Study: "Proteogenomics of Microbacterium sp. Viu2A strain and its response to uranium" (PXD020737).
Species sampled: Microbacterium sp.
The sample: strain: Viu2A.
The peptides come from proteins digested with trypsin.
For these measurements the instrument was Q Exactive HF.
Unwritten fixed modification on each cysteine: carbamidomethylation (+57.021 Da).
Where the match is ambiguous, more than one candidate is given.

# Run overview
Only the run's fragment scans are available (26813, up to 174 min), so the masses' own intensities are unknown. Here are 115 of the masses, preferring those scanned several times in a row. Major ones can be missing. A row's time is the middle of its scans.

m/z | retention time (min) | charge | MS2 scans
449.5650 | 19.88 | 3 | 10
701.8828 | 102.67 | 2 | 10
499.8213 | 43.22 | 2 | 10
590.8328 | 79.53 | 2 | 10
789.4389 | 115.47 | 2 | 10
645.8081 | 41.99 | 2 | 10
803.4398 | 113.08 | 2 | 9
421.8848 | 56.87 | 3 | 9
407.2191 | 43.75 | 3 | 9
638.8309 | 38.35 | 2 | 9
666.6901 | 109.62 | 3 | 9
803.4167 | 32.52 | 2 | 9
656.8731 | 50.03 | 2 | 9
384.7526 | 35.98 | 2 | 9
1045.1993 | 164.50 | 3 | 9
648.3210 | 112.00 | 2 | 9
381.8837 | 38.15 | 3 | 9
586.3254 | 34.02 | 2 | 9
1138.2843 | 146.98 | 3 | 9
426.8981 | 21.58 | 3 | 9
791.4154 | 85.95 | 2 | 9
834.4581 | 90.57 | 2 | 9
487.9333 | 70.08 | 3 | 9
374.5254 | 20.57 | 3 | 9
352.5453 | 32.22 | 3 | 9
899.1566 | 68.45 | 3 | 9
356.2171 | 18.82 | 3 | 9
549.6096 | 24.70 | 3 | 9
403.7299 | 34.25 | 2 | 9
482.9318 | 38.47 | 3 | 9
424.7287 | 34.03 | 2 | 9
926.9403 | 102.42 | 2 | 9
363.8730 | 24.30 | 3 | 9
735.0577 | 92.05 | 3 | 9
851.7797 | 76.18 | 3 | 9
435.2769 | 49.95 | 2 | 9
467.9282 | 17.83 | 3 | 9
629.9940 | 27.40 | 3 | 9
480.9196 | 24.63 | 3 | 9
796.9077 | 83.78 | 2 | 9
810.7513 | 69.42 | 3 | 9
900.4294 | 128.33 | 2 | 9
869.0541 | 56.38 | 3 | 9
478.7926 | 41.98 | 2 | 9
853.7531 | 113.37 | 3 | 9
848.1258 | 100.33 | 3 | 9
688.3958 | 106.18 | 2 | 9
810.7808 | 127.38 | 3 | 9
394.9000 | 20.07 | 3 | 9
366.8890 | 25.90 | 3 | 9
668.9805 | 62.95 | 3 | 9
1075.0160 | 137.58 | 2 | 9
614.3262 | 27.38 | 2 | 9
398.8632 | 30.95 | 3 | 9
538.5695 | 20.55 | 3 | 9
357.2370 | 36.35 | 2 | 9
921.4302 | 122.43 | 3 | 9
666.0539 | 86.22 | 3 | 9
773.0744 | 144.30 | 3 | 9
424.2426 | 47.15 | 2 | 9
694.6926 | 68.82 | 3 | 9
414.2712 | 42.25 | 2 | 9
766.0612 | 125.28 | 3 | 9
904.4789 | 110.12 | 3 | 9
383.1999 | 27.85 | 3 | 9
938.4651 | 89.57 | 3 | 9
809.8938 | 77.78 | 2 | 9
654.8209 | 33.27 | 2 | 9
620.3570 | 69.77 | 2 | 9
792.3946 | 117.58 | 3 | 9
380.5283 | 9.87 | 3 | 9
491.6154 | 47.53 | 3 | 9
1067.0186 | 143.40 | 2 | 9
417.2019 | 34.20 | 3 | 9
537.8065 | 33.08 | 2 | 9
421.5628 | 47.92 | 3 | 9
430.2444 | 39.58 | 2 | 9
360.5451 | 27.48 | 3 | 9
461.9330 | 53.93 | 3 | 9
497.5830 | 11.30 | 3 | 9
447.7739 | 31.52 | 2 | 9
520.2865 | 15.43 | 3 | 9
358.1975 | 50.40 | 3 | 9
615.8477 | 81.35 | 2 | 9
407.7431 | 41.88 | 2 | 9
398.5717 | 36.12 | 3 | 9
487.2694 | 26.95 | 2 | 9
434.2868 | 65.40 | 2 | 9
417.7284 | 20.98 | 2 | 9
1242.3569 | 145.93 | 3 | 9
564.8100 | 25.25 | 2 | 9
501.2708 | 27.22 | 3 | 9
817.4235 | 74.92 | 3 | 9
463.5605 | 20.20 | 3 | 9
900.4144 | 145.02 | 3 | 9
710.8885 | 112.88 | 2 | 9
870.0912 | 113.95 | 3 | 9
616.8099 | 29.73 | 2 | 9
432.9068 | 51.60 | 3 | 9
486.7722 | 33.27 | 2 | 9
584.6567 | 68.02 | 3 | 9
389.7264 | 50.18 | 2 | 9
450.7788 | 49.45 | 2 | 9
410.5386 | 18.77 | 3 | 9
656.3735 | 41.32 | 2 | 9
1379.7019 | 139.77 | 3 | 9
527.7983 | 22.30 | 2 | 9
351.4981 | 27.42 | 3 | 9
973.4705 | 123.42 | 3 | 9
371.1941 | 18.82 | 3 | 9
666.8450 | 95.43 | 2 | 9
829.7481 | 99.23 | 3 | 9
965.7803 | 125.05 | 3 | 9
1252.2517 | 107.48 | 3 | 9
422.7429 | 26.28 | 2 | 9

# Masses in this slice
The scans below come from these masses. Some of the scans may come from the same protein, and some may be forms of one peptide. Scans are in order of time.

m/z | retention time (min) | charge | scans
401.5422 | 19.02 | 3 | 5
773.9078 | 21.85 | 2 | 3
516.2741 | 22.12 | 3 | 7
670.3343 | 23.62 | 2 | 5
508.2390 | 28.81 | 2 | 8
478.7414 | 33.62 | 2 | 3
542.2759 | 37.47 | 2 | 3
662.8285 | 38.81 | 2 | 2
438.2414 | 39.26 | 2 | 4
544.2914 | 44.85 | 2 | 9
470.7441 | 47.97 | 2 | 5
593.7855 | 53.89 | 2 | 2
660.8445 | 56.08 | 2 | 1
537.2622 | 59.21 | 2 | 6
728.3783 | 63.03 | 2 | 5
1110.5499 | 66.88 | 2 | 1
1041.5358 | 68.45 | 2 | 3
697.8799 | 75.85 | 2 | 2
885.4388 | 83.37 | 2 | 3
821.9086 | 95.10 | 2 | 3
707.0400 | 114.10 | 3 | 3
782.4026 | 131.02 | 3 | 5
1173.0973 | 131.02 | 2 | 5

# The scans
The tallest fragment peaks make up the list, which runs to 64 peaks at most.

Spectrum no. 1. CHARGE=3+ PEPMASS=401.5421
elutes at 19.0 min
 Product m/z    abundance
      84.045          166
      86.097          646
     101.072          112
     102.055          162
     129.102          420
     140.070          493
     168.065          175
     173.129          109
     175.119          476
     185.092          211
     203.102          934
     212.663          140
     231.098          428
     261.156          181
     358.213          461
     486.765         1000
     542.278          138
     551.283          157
Best hit: TEAGEIREAAR [90%]
Interpreted peaks: y9^2 (486.765), a2 (203.102), immonium L/I (86.097), y1 (175.119), y6^2 (358.213), b2 (231.098), immonium E-H2O (84.045), immonium E (102.055), y10^2 (551.283), y10-H2O^2 (542.278)

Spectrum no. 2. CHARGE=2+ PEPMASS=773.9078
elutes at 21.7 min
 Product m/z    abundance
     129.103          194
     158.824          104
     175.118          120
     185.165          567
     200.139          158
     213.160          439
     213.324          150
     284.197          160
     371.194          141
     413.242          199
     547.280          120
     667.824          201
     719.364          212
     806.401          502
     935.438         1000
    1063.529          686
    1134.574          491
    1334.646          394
Best hit: IVAEAKESATTEAAR [99%]
Interpreted peaks: y9 (935.438), y10 (1063.529), a2 (185.165), y8 (806.401), y11 (1134.574), b2 (213.160), y13 (1334.646), y7 (719.364), y13^2 (667.824), b4 (413.242), b3 (284.197), internal AK (200.139), internal VAEA (371.194), y1 (175.118), y5 (547.280)

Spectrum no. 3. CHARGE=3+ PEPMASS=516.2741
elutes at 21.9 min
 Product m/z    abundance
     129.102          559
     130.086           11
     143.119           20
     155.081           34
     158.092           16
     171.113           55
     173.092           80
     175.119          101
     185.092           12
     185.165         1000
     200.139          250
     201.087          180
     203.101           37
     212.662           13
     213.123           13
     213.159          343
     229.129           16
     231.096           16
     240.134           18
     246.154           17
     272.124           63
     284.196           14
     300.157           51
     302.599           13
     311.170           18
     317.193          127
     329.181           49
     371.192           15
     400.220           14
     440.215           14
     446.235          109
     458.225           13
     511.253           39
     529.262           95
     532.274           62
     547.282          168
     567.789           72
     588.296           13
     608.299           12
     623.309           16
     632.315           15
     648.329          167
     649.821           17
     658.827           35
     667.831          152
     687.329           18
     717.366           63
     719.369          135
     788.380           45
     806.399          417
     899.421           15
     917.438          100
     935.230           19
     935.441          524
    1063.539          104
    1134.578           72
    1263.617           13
The same neutral mass as scan 2, in a different charge state and at about the same time. Shared peaks include that scan's y1, y5, y7, y8, y9, y10, y11 and y13^2.
Best hit: IVAEAKESATTEAAR [99%]
Interpreted peaks: a2 (185.165), y9 (935.441), y8 (806.399), b2 (213.159), internal AK (200.139), internal AE (201.087), y5 (547.282), y6 (648.329), y13^2 (667.831), y7 (719.369), y3 (317.193), y4 (446.235), y10 (1063.539), y1 (175.119), y9-H2O (917.438), internal AT (173.092), y11 (1134.578), y11^2 (567.789), internal AEA (272.124), y14^2 (717.366), y10^2 (532.274), internal VA (171.113), internal VAE (300.157), internal EAK (329.181), y8-H2O (788.380), internal TT (203.101), y13-H2O^2 (658.827), internal AT-H2O (155.081), internal VA-CO (143.119), internal EAK-H2O (311.170), y2 (246.154), y2-NH3 (229.129), y1-NH3 (158.092), internal TE (231.096), y12-H2O^2 (623.309), y12^2 (632.315), internal VAEA (371.192), b3 (284.196), internal AEAK (400.220), y12 (1263.617), internal EAKE (458.225), internal TT-H2O (185.092)

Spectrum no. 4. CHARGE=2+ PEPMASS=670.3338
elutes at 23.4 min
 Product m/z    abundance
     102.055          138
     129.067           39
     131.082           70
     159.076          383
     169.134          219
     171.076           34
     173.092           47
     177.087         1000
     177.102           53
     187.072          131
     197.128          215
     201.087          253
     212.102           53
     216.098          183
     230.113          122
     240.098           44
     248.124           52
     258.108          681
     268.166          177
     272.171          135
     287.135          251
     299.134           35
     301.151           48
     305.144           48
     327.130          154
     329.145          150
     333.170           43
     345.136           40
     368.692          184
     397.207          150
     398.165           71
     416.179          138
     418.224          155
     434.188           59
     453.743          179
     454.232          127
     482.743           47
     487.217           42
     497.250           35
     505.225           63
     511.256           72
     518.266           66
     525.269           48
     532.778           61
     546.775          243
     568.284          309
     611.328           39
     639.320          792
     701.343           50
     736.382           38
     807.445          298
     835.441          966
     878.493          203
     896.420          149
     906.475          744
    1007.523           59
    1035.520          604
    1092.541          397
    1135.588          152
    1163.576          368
Best hit: APRNEAPVAEGASA [99%]
Interpreted peaks: y2 (177.087), b8 (835.441), b6 (639.320), b9 (906.475), internal AEG (258.108), b10 (1035.520), b11 (1092.541), y2-H2O (159.076), b12 (1163.576), b5 (568.284), a8 (807.445), internal EA (201.087), y4-H2O (287.135), b11^2 (546.775), internal PV-CO (169.134), internal PV (197.128), b7^2 (368.692), internal GAS (216.098), b9^2 (453.743), internal APV (268.166), b8^2 (418.224), a12 (1135.588), internal AEGA (329.145), internal EAPV (397.207), y5-H2O (416.179), immonium E (102.055), internal EG (187.072), internal PVAEG (454.232), y3-H2O (230.113), b10^2 (518.266), y6 (505.225), y5 (434.188), a10 (1007.523), y3 (248.124), y8 (701.343), y4 (305.144), internal PVAEGA (525.269), internal EA-CO (173.092), internal AEG-H2O (240.098), y6-H2O (487.217), a6 (611.328), internal GA (129.067), internal PRNE (497.250)

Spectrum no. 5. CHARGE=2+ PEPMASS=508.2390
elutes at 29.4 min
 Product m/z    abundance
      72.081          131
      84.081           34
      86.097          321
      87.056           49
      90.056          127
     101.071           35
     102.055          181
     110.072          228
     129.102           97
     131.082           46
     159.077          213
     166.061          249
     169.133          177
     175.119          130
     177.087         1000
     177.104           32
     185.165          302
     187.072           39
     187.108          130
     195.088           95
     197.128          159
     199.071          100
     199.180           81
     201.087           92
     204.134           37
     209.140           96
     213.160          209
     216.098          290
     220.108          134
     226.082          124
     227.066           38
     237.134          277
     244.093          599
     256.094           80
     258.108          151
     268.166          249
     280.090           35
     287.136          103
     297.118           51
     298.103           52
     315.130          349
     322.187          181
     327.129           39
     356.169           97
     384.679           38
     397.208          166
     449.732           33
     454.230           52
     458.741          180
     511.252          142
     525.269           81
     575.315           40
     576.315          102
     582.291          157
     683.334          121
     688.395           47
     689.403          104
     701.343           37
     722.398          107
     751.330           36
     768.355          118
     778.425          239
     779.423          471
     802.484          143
Relative to scan 4, the neutral mass is about 324.19 Da lighter. Recurring here: scan 4's y2 and y8. Moved by the same mass: that scan's b5 to 244.093 (b2 here), b6 to 315.130 (b3 here), b8 to 511.252 (b5 here), b9 to 582.291 (b6 here), b11 to 768.355 (b8 here).
Best hit: NEAPVAEGASA [99%]
Interpreted peaks: y2 (177.087), b2 (244.093), b3 (315.130), a2 (216.098), internal APV (268.166), y2-H2O (159.077), immonium E (102.055), internal EAPV (397.208), b6 (582.291), internal AEG (258.108), b5 (511.252), immonium V (72.081), y1 (90.056), b2-H2O (226.082), y8-H2O (683.334), b8 (768.355), a3 (287.136), internal PVAEGA (525.269), internal PVAEG (454.230), b3-NH3 (298.103), b3-H2O (297.118), a1 (87.056), b2-NH3 (227.066), y8 (701.343), b8-NH3 (751.330)

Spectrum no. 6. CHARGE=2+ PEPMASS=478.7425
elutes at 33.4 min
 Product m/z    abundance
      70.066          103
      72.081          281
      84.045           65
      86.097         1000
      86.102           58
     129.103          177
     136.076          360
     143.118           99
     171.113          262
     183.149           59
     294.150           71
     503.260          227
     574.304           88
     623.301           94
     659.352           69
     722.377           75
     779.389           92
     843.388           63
Best hit: IGYTVEM[+15.9949]K [99%]
Interpreted peaks: immonium L/I (86.097), immonium Y (136.076), immonium V (72.081), b2 (171.113), y1-H2O (129.103), a2 (143.118), y5 (623.301), y7-CH4SO (779.389), y6-CH4SO (722.377), y2 (294.150), immonium E-H2O (84.045), y7 (843.388)

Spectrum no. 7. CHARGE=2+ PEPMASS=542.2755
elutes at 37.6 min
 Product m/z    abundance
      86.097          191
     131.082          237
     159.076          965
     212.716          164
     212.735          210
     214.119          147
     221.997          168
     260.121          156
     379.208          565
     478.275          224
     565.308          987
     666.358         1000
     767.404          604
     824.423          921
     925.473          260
Best hit: TGTGTTSVFGR [99%]
Interpreted peaks: y6 (666.358), y5 (565.308), b2 (159.076), y8 (824.423), y7 (767.404), y3 (379.208), y9 (925.473), a2 (131.082), y4 (478.275), b3 (260.121)

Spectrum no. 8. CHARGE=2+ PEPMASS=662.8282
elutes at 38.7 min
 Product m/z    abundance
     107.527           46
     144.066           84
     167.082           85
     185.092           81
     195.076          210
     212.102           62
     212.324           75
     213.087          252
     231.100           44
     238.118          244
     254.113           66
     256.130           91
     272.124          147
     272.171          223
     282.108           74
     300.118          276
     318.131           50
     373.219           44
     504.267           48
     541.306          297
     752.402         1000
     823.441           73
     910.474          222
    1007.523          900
Best hit: [+42.0106]-TSSPSAPNPATPR [99%]
Interpreted peaks: y7 (752.402), y10 (1007.523), y5 (541.306), b3-H2O (300.118), b2-H2O (213.087), internal PSA-H2O (238.118), y2 (272.171), y9 (910.474), internal SSP (272.124), internal PSA (256.130), internal SP-H2O (167.082), b1 (144.066), internal SP (185.092), y8 (823.441), internal SSP-H2O (254.113), internal PN (212.102), b3 (318.131), y10^2 (504.267), y3 (373.219), b2 (231.100)

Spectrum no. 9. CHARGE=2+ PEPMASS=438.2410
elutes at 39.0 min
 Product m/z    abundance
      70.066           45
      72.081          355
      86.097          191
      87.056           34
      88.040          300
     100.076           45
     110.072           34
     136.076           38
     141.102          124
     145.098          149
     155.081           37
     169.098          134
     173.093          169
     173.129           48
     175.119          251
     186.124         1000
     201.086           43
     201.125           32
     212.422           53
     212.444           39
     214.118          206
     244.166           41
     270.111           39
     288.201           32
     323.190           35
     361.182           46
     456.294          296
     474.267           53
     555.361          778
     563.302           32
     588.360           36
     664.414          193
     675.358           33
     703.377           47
Best hit: unknown

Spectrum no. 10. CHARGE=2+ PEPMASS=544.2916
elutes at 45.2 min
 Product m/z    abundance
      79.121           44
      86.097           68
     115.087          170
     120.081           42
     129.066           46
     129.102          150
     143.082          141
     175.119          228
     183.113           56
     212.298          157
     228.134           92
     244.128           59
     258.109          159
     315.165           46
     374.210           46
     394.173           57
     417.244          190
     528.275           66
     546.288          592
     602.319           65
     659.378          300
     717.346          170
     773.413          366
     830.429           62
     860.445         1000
Best hit: AGVSNIEIER [99%]
Interpreted peaks: y7 (860.445), y4 (546.288), y6 (773.413), y5 (659.378), y1 (175.119), y3 (417.244), b3 (228.134), immonium L/I (86.097), y4-H2O (528.275), internal GVS (244.128), b2 (129.066), b4 (315.165)

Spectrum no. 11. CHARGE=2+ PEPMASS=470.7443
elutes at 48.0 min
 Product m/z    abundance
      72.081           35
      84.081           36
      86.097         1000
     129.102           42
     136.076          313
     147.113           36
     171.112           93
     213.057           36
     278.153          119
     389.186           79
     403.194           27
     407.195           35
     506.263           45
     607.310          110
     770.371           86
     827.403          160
Against scan 6, this peptide measures about 16.00 Da lighter. Shared peaks include that scan's b2. Shifted by that mass: scan 6's y2 to 278.153, y5 to 607.310.
Best hit: IGYTVEMK [99%]
Interpreted peaks: immonium L/I (86.097), immonium Y (136.076), y2 (278.153), y5 (607.310), b2 (171.112), y6 (770.371), y3-H2O (389.186), y4 (506.263), y1-H2O (129.102), y1 (147.113), immonium K-NH3 (84.081), immonium V (72.081), y3 (407.195)

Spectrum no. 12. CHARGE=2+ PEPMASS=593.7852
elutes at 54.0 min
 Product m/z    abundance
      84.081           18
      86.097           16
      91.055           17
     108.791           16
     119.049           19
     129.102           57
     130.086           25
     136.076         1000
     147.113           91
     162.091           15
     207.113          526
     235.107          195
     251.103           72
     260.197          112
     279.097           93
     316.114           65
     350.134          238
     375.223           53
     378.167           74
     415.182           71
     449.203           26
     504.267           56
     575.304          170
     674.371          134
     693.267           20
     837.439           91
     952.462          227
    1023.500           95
Best hit: YADYVAEDIK [99%]
Interpreted peaks: immonium Y (136.076), a2 (207.113), b3 (350.134), y8 (952.462), b2 (235.107), y5 (575.304), y6 (674.371), y2 (260.197), y9 (1023.500), internal DY (279.097), y7 (837.439), y1 (147.113), internal DYV (378.167), internal DY-CO (251.103), internal VAED (415.182), internal AED (316.114), y1-H2O (129.102), y4 (504.267), y3 (375.223), internal ADYV (449.203), y1-NH3 (130.086), immonium K-NH3 (84.081), immonium L/I (86.097)

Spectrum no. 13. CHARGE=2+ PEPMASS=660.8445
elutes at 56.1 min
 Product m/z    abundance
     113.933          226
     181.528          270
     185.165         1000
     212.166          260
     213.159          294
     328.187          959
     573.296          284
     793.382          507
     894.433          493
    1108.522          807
Best hit: VIDVTGYPETAR [90%]
Interpreted peaks: a2 (185.165), b3 (328.187), y10 (1108.522), y7 (793.382), y8 (894.433), b2 (213.159), y5 (573.296)

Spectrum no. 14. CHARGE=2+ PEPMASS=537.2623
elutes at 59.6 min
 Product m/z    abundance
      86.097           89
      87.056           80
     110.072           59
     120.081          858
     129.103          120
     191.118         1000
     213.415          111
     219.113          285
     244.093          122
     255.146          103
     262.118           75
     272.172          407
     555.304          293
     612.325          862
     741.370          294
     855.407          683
Best hit: AFNEGPWPR [99%]
Interpreted peaks: a2 (191.118), y5 (612.325), immonium F (120.081), y7 (855.407), y2 (272.172), y6 (741.370), y4 (555.304), b2 (219.113), internal NE (244.093), y2-NH3 (255.146), immonium N (87.056), internal FN (262.118)

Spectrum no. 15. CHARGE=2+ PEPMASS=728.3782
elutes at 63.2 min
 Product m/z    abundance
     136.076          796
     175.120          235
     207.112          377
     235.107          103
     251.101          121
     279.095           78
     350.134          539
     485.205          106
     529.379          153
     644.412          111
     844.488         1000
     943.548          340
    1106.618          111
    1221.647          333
Relative to scan 12, this peptide measures about 269.19 Da heavier. The peaks in common include that scan's b2 and b3. Moved by the same mass: scan 12's y2 to 529.379 (y4 here), y3 to 644.412 (y5 here), y5 to 844.488 (y7 here), y6 to 943.548 (y8 here), y7 to 1106.618 (y9 here).
Best hit: YADYVAEDIKIR [99%]
Interpreted peaks: y7 (844.488), immonium Y (136.076), b3 (350.134), a2 (207.112), y8 (943.548), y10 (1221.647), y1 (175.120), y4 (529.379), internal DY-CO (251.101), y5 (644.412), y9 (1106.618), b2 (235.107), internal DY (279.095)

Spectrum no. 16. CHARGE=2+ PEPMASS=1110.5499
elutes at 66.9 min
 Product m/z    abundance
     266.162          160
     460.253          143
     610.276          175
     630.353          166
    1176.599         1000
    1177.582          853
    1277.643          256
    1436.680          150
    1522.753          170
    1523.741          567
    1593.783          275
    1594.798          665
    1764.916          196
Best hit: AAENAGIASSATPTGSGFGLGGGAAK [60%]
Interpreted peaks: y14 (1176.599), y19 (1593.783), y15 (1277.643), b7-NH3 (610.276), y18 (1522.753), y8 (630.353), y6 (460.253)

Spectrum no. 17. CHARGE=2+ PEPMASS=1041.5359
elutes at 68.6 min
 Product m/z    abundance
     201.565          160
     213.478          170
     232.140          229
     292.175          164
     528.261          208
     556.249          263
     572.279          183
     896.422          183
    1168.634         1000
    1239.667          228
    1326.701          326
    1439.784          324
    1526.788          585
Best hit: VFDGHSLSAPTTVVVQPDGR [90%]
Interpreted peaks: y11 (1168.634), y13 (1326.701), y14 (1439.784), b5 (556.249), y2 (232.140), y12 (1239.667), y5 (572.279), b9-H2O (896.422)

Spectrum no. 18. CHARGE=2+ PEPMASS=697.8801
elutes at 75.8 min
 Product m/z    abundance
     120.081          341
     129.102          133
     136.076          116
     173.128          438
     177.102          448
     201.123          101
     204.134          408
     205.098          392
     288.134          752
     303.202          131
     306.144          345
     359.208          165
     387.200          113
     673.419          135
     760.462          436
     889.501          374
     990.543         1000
Best hit: GFTVTESGITVVGK [99%]
Interpreted peaks: y10 (990.543), b3-H2O (288.134), a2 (177.102), internal TV-CO (173.128), y8 (760.462), y2 (204.134), b2 (205.098), y9 (889.501), b3 (306.144), immonium F (120.081), y7 (673.419), y1-H2O (129.102), y3 (303.202), b4-H2O (387.200), internal TV (201.123)

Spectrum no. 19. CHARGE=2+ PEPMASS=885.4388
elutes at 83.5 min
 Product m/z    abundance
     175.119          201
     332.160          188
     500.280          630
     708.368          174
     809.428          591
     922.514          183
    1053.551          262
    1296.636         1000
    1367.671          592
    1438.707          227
Best hit: MSLAAGADMITHAPLDR [99%]
Interpreted peaks: y12 (1296.636), y4 (500.280), y7 (809.428), y9 (1053.551), y14 (1438.707), y1 (175.119), b3 (332.160), y8 (922.514), y6 (708.368)

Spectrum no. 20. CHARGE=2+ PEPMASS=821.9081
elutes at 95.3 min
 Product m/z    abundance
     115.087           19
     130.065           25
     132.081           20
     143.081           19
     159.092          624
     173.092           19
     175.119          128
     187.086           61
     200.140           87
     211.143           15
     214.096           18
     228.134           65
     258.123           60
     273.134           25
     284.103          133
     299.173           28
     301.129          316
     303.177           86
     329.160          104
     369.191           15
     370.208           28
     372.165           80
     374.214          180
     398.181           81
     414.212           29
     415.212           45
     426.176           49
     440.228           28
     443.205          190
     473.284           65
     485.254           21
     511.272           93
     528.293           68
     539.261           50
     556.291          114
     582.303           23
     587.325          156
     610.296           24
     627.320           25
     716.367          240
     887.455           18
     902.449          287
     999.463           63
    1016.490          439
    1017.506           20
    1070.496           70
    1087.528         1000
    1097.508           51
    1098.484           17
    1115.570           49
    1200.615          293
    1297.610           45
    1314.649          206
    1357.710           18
Best hit: AAWNIANWENVAQR [99%]
Interpreted peaks: y9 (1087.528), immonium W (159.092), y8 (1016.490), internal WN (301.129), y10 (1200.615), y7 (902.449), y6 (716.367), y11 (1314.649), b4 (443.205), y3 (374.214), y5 (587.325), y1 (175.119), b5 (556.291), b3 (329.160), internal NI-CO (200.140), y2 (303.177), internal AWN (372.165), y9-NH3 (1070.496), a5 (528.293), internal NI (228.134), y4 (473.284), y8-NH3 (999.463), internal AW (258.123), b5-NH3 (539.261), b4-NH3 (426.176), internal WNI (414.212), internal NIA (299.173), internal WN-CO (273.134), b6 (627.320), b6-NH3 (610.296), internal AWNI (485.254), a2 (115.087), b2 (143.081)

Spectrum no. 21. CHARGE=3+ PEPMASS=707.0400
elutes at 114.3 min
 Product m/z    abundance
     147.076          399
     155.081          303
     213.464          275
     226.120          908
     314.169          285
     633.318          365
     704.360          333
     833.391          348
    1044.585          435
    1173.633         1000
Best hit: ATAVVDRFLAELEASEKAAQ [90%]
Interpreted peaks: b11 (1173.633), b3-H2O (226.120), b10 (1044.585), y1 (147.076), y6 (633.318), y8 (833.391), y7 (704.360), b2-H2O (155.081), internal VVD (314.169)

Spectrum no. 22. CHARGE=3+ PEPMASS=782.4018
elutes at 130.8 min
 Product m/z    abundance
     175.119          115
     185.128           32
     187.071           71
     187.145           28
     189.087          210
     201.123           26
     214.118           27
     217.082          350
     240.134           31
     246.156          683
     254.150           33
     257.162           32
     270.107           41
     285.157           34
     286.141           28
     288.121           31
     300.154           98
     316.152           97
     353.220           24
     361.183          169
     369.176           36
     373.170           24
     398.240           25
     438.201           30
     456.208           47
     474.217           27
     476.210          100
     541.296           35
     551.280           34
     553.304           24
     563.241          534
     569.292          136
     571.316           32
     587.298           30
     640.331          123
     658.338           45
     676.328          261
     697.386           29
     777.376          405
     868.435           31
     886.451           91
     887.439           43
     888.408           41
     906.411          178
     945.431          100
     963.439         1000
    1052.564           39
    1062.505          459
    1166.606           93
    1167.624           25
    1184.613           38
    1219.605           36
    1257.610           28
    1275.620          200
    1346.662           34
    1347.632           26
Best hit: SEVGTLAIDLAGGVVGETLSDDAR [99%]
Interpreted peaks: y9 (963.439), y2 (246.156), y5 (563.241), y10 (1062.505), y7 (777.376), b2 (217.082), y6 (676.328), a2 (189.087), y13 (1275.620), y8 (906.411), y3 (361.183), b6-H2O (569.292), b7-H2O (640.331), y1 (175.119), y9-H2O (945.431), y4 (476.210), internal AID (300.154), b3 (316.152), b13-H2O (1166.606), b9 (886.451), internal GE (187.071), b5-H2O (456.208), b7 (658.338), y8-H2O (888.408), internal GET-H2O (270.107), b11-H2O (1052.564), b13 (1184.613), y14 (1346.662), internal AGGV (285.157), internal LA (185.128), internal GET (288.121), b9-H2O (868.435), b6 (587.298), y13-H2O (1257.610), internal EVG (286.141), internal GGV (214.118), b5 (474.217), internal LS (201.123), b4 (373.170)

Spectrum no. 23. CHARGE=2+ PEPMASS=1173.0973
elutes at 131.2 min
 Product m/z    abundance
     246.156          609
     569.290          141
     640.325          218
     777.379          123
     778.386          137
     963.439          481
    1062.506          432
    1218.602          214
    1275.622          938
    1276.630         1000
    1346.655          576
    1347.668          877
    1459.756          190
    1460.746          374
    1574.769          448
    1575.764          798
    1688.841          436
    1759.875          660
Same neutral mass as scan 22, at another charge and at about the same time. The peaks in common include scan 22's y2, y7, y9, y10, y13 and y14.
Best hit: SEVGTLAIDLAGGVVGETLSDDAR [90%]
Interpreted peaks: y13 isotope (1276.630), y13 (1275.622), y14 isotope (1347.668), y16 isotope (1575.764), y2 (246.156), y14 (1346.655), y9 (963.439), y16 (1574.769), y10 (1062.506), b7-H2O (640.325), y12 (1218.602), y15 (1459.756), b6-H2O (569.290), y7 (777.379)

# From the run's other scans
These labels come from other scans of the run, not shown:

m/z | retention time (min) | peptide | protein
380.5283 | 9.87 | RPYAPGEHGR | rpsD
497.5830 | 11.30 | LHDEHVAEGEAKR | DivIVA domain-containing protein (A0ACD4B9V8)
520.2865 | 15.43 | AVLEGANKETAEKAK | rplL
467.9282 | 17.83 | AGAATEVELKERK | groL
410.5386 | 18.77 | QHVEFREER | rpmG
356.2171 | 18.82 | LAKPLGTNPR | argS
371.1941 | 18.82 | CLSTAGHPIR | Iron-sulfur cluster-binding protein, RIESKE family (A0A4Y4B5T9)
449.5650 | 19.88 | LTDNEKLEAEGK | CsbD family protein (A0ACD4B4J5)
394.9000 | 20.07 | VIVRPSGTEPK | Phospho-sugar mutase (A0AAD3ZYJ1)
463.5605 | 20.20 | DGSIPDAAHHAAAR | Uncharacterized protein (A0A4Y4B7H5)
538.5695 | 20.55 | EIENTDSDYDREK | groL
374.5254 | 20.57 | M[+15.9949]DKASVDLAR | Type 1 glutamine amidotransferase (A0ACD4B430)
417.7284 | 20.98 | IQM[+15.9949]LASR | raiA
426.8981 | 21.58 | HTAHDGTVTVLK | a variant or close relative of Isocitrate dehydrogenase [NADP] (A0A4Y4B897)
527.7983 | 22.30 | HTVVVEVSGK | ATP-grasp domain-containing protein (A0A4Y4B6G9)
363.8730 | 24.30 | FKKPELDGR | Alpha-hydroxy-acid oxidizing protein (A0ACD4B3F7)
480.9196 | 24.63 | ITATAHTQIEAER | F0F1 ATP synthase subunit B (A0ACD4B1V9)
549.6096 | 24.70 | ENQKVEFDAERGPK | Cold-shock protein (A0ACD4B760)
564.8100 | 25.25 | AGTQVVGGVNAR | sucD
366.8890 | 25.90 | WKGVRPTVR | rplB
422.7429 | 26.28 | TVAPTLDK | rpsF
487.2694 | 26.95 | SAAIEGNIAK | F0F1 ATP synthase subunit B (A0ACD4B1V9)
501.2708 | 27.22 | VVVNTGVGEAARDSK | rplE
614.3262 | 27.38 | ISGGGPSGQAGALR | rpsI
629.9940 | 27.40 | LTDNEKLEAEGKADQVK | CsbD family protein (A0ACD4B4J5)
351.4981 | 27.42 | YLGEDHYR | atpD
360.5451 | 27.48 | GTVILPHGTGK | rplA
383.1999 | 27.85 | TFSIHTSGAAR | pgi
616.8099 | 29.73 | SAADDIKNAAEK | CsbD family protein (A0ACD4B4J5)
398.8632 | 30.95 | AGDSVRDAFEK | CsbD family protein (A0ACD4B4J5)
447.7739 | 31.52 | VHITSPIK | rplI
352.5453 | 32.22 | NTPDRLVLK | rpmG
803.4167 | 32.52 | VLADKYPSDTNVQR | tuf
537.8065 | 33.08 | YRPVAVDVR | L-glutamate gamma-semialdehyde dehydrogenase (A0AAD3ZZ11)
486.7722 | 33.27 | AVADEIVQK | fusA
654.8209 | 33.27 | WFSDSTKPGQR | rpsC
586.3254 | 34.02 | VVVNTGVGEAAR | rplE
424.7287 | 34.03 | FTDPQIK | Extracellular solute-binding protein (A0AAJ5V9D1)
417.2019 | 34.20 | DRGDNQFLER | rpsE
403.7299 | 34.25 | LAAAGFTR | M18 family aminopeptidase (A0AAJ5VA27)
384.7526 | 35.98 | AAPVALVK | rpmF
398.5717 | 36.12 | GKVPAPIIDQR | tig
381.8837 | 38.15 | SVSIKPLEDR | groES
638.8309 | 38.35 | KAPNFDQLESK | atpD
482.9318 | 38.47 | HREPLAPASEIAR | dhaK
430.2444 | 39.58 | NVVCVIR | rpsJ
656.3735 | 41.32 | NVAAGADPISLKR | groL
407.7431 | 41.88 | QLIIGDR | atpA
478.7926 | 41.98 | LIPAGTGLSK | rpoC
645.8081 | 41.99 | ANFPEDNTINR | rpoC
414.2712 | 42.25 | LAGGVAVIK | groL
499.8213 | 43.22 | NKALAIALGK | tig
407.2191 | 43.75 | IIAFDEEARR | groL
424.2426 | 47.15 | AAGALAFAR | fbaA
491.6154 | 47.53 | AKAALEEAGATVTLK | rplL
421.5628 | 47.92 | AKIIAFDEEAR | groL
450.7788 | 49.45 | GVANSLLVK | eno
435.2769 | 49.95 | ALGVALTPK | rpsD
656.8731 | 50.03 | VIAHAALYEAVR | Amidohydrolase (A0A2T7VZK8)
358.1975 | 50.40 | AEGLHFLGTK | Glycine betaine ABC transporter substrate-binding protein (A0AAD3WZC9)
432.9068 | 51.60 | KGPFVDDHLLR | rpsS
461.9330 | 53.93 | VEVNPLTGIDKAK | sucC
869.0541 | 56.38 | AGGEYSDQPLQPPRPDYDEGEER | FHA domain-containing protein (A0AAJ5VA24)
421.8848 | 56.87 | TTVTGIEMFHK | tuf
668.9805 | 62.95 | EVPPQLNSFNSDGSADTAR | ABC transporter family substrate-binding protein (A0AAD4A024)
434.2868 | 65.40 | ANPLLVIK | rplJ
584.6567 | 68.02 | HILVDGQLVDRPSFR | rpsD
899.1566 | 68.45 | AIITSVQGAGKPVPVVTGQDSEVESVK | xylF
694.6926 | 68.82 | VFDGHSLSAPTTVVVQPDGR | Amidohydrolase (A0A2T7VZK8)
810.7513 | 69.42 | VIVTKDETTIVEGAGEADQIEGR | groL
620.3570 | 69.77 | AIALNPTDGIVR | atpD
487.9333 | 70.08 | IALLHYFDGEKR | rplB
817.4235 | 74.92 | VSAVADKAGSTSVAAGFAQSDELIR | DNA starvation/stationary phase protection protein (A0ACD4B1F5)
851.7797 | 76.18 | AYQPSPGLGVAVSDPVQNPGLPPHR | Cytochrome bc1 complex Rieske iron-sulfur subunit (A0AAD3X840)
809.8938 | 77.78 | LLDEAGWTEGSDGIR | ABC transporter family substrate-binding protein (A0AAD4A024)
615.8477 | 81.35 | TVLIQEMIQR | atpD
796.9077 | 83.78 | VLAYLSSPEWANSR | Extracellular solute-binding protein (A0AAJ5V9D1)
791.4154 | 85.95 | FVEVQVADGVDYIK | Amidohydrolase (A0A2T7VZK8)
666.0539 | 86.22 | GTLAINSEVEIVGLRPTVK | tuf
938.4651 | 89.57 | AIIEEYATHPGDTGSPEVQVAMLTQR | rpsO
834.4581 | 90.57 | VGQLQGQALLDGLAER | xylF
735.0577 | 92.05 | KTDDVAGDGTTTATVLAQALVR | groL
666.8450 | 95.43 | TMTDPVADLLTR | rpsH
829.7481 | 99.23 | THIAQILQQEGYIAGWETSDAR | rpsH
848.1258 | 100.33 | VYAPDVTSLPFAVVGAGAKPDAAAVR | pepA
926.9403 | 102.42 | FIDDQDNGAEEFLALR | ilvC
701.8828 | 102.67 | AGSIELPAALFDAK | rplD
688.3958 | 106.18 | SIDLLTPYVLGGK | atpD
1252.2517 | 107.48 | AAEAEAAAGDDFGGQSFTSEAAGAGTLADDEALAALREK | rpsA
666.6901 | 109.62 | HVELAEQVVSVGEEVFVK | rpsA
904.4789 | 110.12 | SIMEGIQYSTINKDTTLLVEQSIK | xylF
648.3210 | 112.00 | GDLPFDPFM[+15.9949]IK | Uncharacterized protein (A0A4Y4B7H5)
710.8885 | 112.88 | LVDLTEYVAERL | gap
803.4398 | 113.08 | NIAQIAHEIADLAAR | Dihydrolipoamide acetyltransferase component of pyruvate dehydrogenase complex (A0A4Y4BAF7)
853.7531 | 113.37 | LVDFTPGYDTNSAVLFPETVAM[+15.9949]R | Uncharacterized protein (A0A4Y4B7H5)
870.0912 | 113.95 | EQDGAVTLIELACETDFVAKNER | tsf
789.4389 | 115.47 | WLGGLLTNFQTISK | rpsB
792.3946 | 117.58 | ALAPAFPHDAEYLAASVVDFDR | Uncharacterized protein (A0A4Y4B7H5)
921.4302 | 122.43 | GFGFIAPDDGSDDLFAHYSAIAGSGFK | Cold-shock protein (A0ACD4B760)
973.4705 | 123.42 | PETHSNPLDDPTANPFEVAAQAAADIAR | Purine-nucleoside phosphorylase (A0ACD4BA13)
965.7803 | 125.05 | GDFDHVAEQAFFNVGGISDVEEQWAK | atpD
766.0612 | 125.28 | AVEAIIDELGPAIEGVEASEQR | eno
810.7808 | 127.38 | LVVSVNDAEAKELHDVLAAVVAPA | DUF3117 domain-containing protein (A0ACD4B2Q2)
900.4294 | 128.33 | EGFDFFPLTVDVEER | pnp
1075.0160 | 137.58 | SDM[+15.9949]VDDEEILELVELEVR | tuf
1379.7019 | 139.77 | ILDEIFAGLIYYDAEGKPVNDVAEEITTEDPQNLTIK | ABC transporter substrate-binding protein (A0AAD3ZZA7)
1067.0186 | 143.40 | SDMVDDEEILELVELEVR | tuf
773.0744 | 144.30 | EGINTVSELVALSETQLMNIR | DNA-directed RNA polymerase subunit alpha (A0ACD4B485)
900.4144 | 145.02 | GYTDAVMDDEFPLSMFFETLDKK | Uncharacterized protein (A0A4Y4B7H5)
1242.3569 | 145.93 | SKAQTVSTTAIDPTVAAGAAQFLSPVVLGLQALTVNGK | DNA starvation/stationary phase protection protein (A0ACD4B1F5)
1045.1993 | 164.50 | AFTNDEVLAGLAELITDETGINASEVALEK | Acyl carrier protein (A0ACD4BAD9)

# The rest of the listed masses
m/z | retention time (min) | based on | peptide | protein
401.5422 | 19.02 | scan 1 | TEAGEIREAAR | F0F1 ATP synthase subunit B (A0ACD4B1V9)
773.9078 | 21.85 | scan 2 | IVAEAKESATTEAAR | F0F1 ATP synthase subunit B (A0ACD4B1V9)
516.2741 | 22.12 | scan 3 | IVAEAKESATTEAAR | F0F1 ATP synthase subunit B (A0ACD4B1V9)
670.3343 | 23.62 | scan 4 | APRNEAPVAEGASA | rpsC
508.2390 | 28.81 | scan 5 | NEAPVAEGASA | rpsC
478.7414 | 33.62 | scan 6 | IGYTVEM[+15.9949]K | Glycine betaine ABC transporter substrate-binding protein (A0AAD3WZC9)
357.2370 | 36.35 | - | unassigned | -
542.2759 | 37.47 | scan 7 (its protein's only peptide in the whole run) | TGTGTTSVFGR | thyA (rests on one peptide)
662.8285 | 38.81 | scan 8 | [+42.0106]-TSSPSAPNPATPR | UPF0182 protein F6W70_05645 (A0AAD3ZZE3)
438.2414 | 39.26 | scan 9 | unassigned | -
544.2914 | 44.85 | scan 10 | AGVSNIEIER | rpsC
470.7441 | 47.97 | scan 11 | IGYTVEMK | Glycine betaine ABC transporter substrate-binding protein (A0AAD3WZC9)
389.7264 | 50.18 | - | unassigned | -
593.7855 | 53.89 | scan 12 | YADYVAEDIK | rpsC
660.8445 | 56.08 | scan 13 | VIDVTGYPETAR | Glycosyl/glycerophosphate transferase (A0A4Y4B5B2)
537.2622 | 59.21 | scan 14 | AFNEGPWPR | hpaE
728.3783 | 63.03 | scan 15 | YADYVAEDIKIR | rpsC
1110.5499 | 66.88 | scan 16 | AAENAGIASSATPTGSGFGLGGGAAK (uncertain) | ffh, if the peptide is right
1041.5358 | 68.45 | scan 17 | VFDGHSLSAPTTVVVQPDGR | Amidohydrolase (A0A2T7VZK8)
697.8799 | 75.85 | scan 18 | GFTVTESGITVVGK | glgC
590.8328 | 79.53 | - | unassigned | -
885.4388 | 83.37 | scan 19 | MSLAAGADMITHAPLDR | Amidohydrolase (A0A2T7VZK8)
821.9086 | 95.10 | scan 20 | AAWNIANWENVAQR | Superoxide dismutase (A0ACD4B9N3)
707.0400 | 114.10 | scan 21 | ATAVVDRFLAELEASEKAAQ | F0F1 ATP synthase subunit B (A0ACD4B1V9)
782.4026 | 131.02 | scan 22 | SEVGTLAIDLAGGVVGETLSDDAR | F0F1 ATP synthase subunit B (A0ACD4B1V9)
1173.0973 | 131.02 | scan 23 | SEVGTLAIDLAGGVVGETLSDDAR | F0F1 ATP synthase subunit B (A0ACD4B1V9)
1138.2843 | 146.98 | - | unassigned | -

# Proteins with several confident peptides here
- Scans 1, 2, 3, 21, 22 and 23: 4 peptides of F0F1 ATP synthase subunit B (NMQ05_10740, A0ACD4B1V9, Microbacterium maritypicum). These scans cover residues 89-99, 105-119 and 141-184 of its 184 residues.
- Scans 4, 5, 10, 12 and 15: 5 peptides of 30S ribosomal protein S3 (rpsC, A0ACD4B4N2, Microbacterium maritypicum). These scans cover residues 33-44, 54-63 and 238-251 of its 251 residues.
- Scans 17 and 19: 2 peptides of Amidohydrolase (DC432_14890, A0A2T7VZK8, Microbacterium testaceum). These scans cover residues 19-38 and 199-215 of its 388 residues.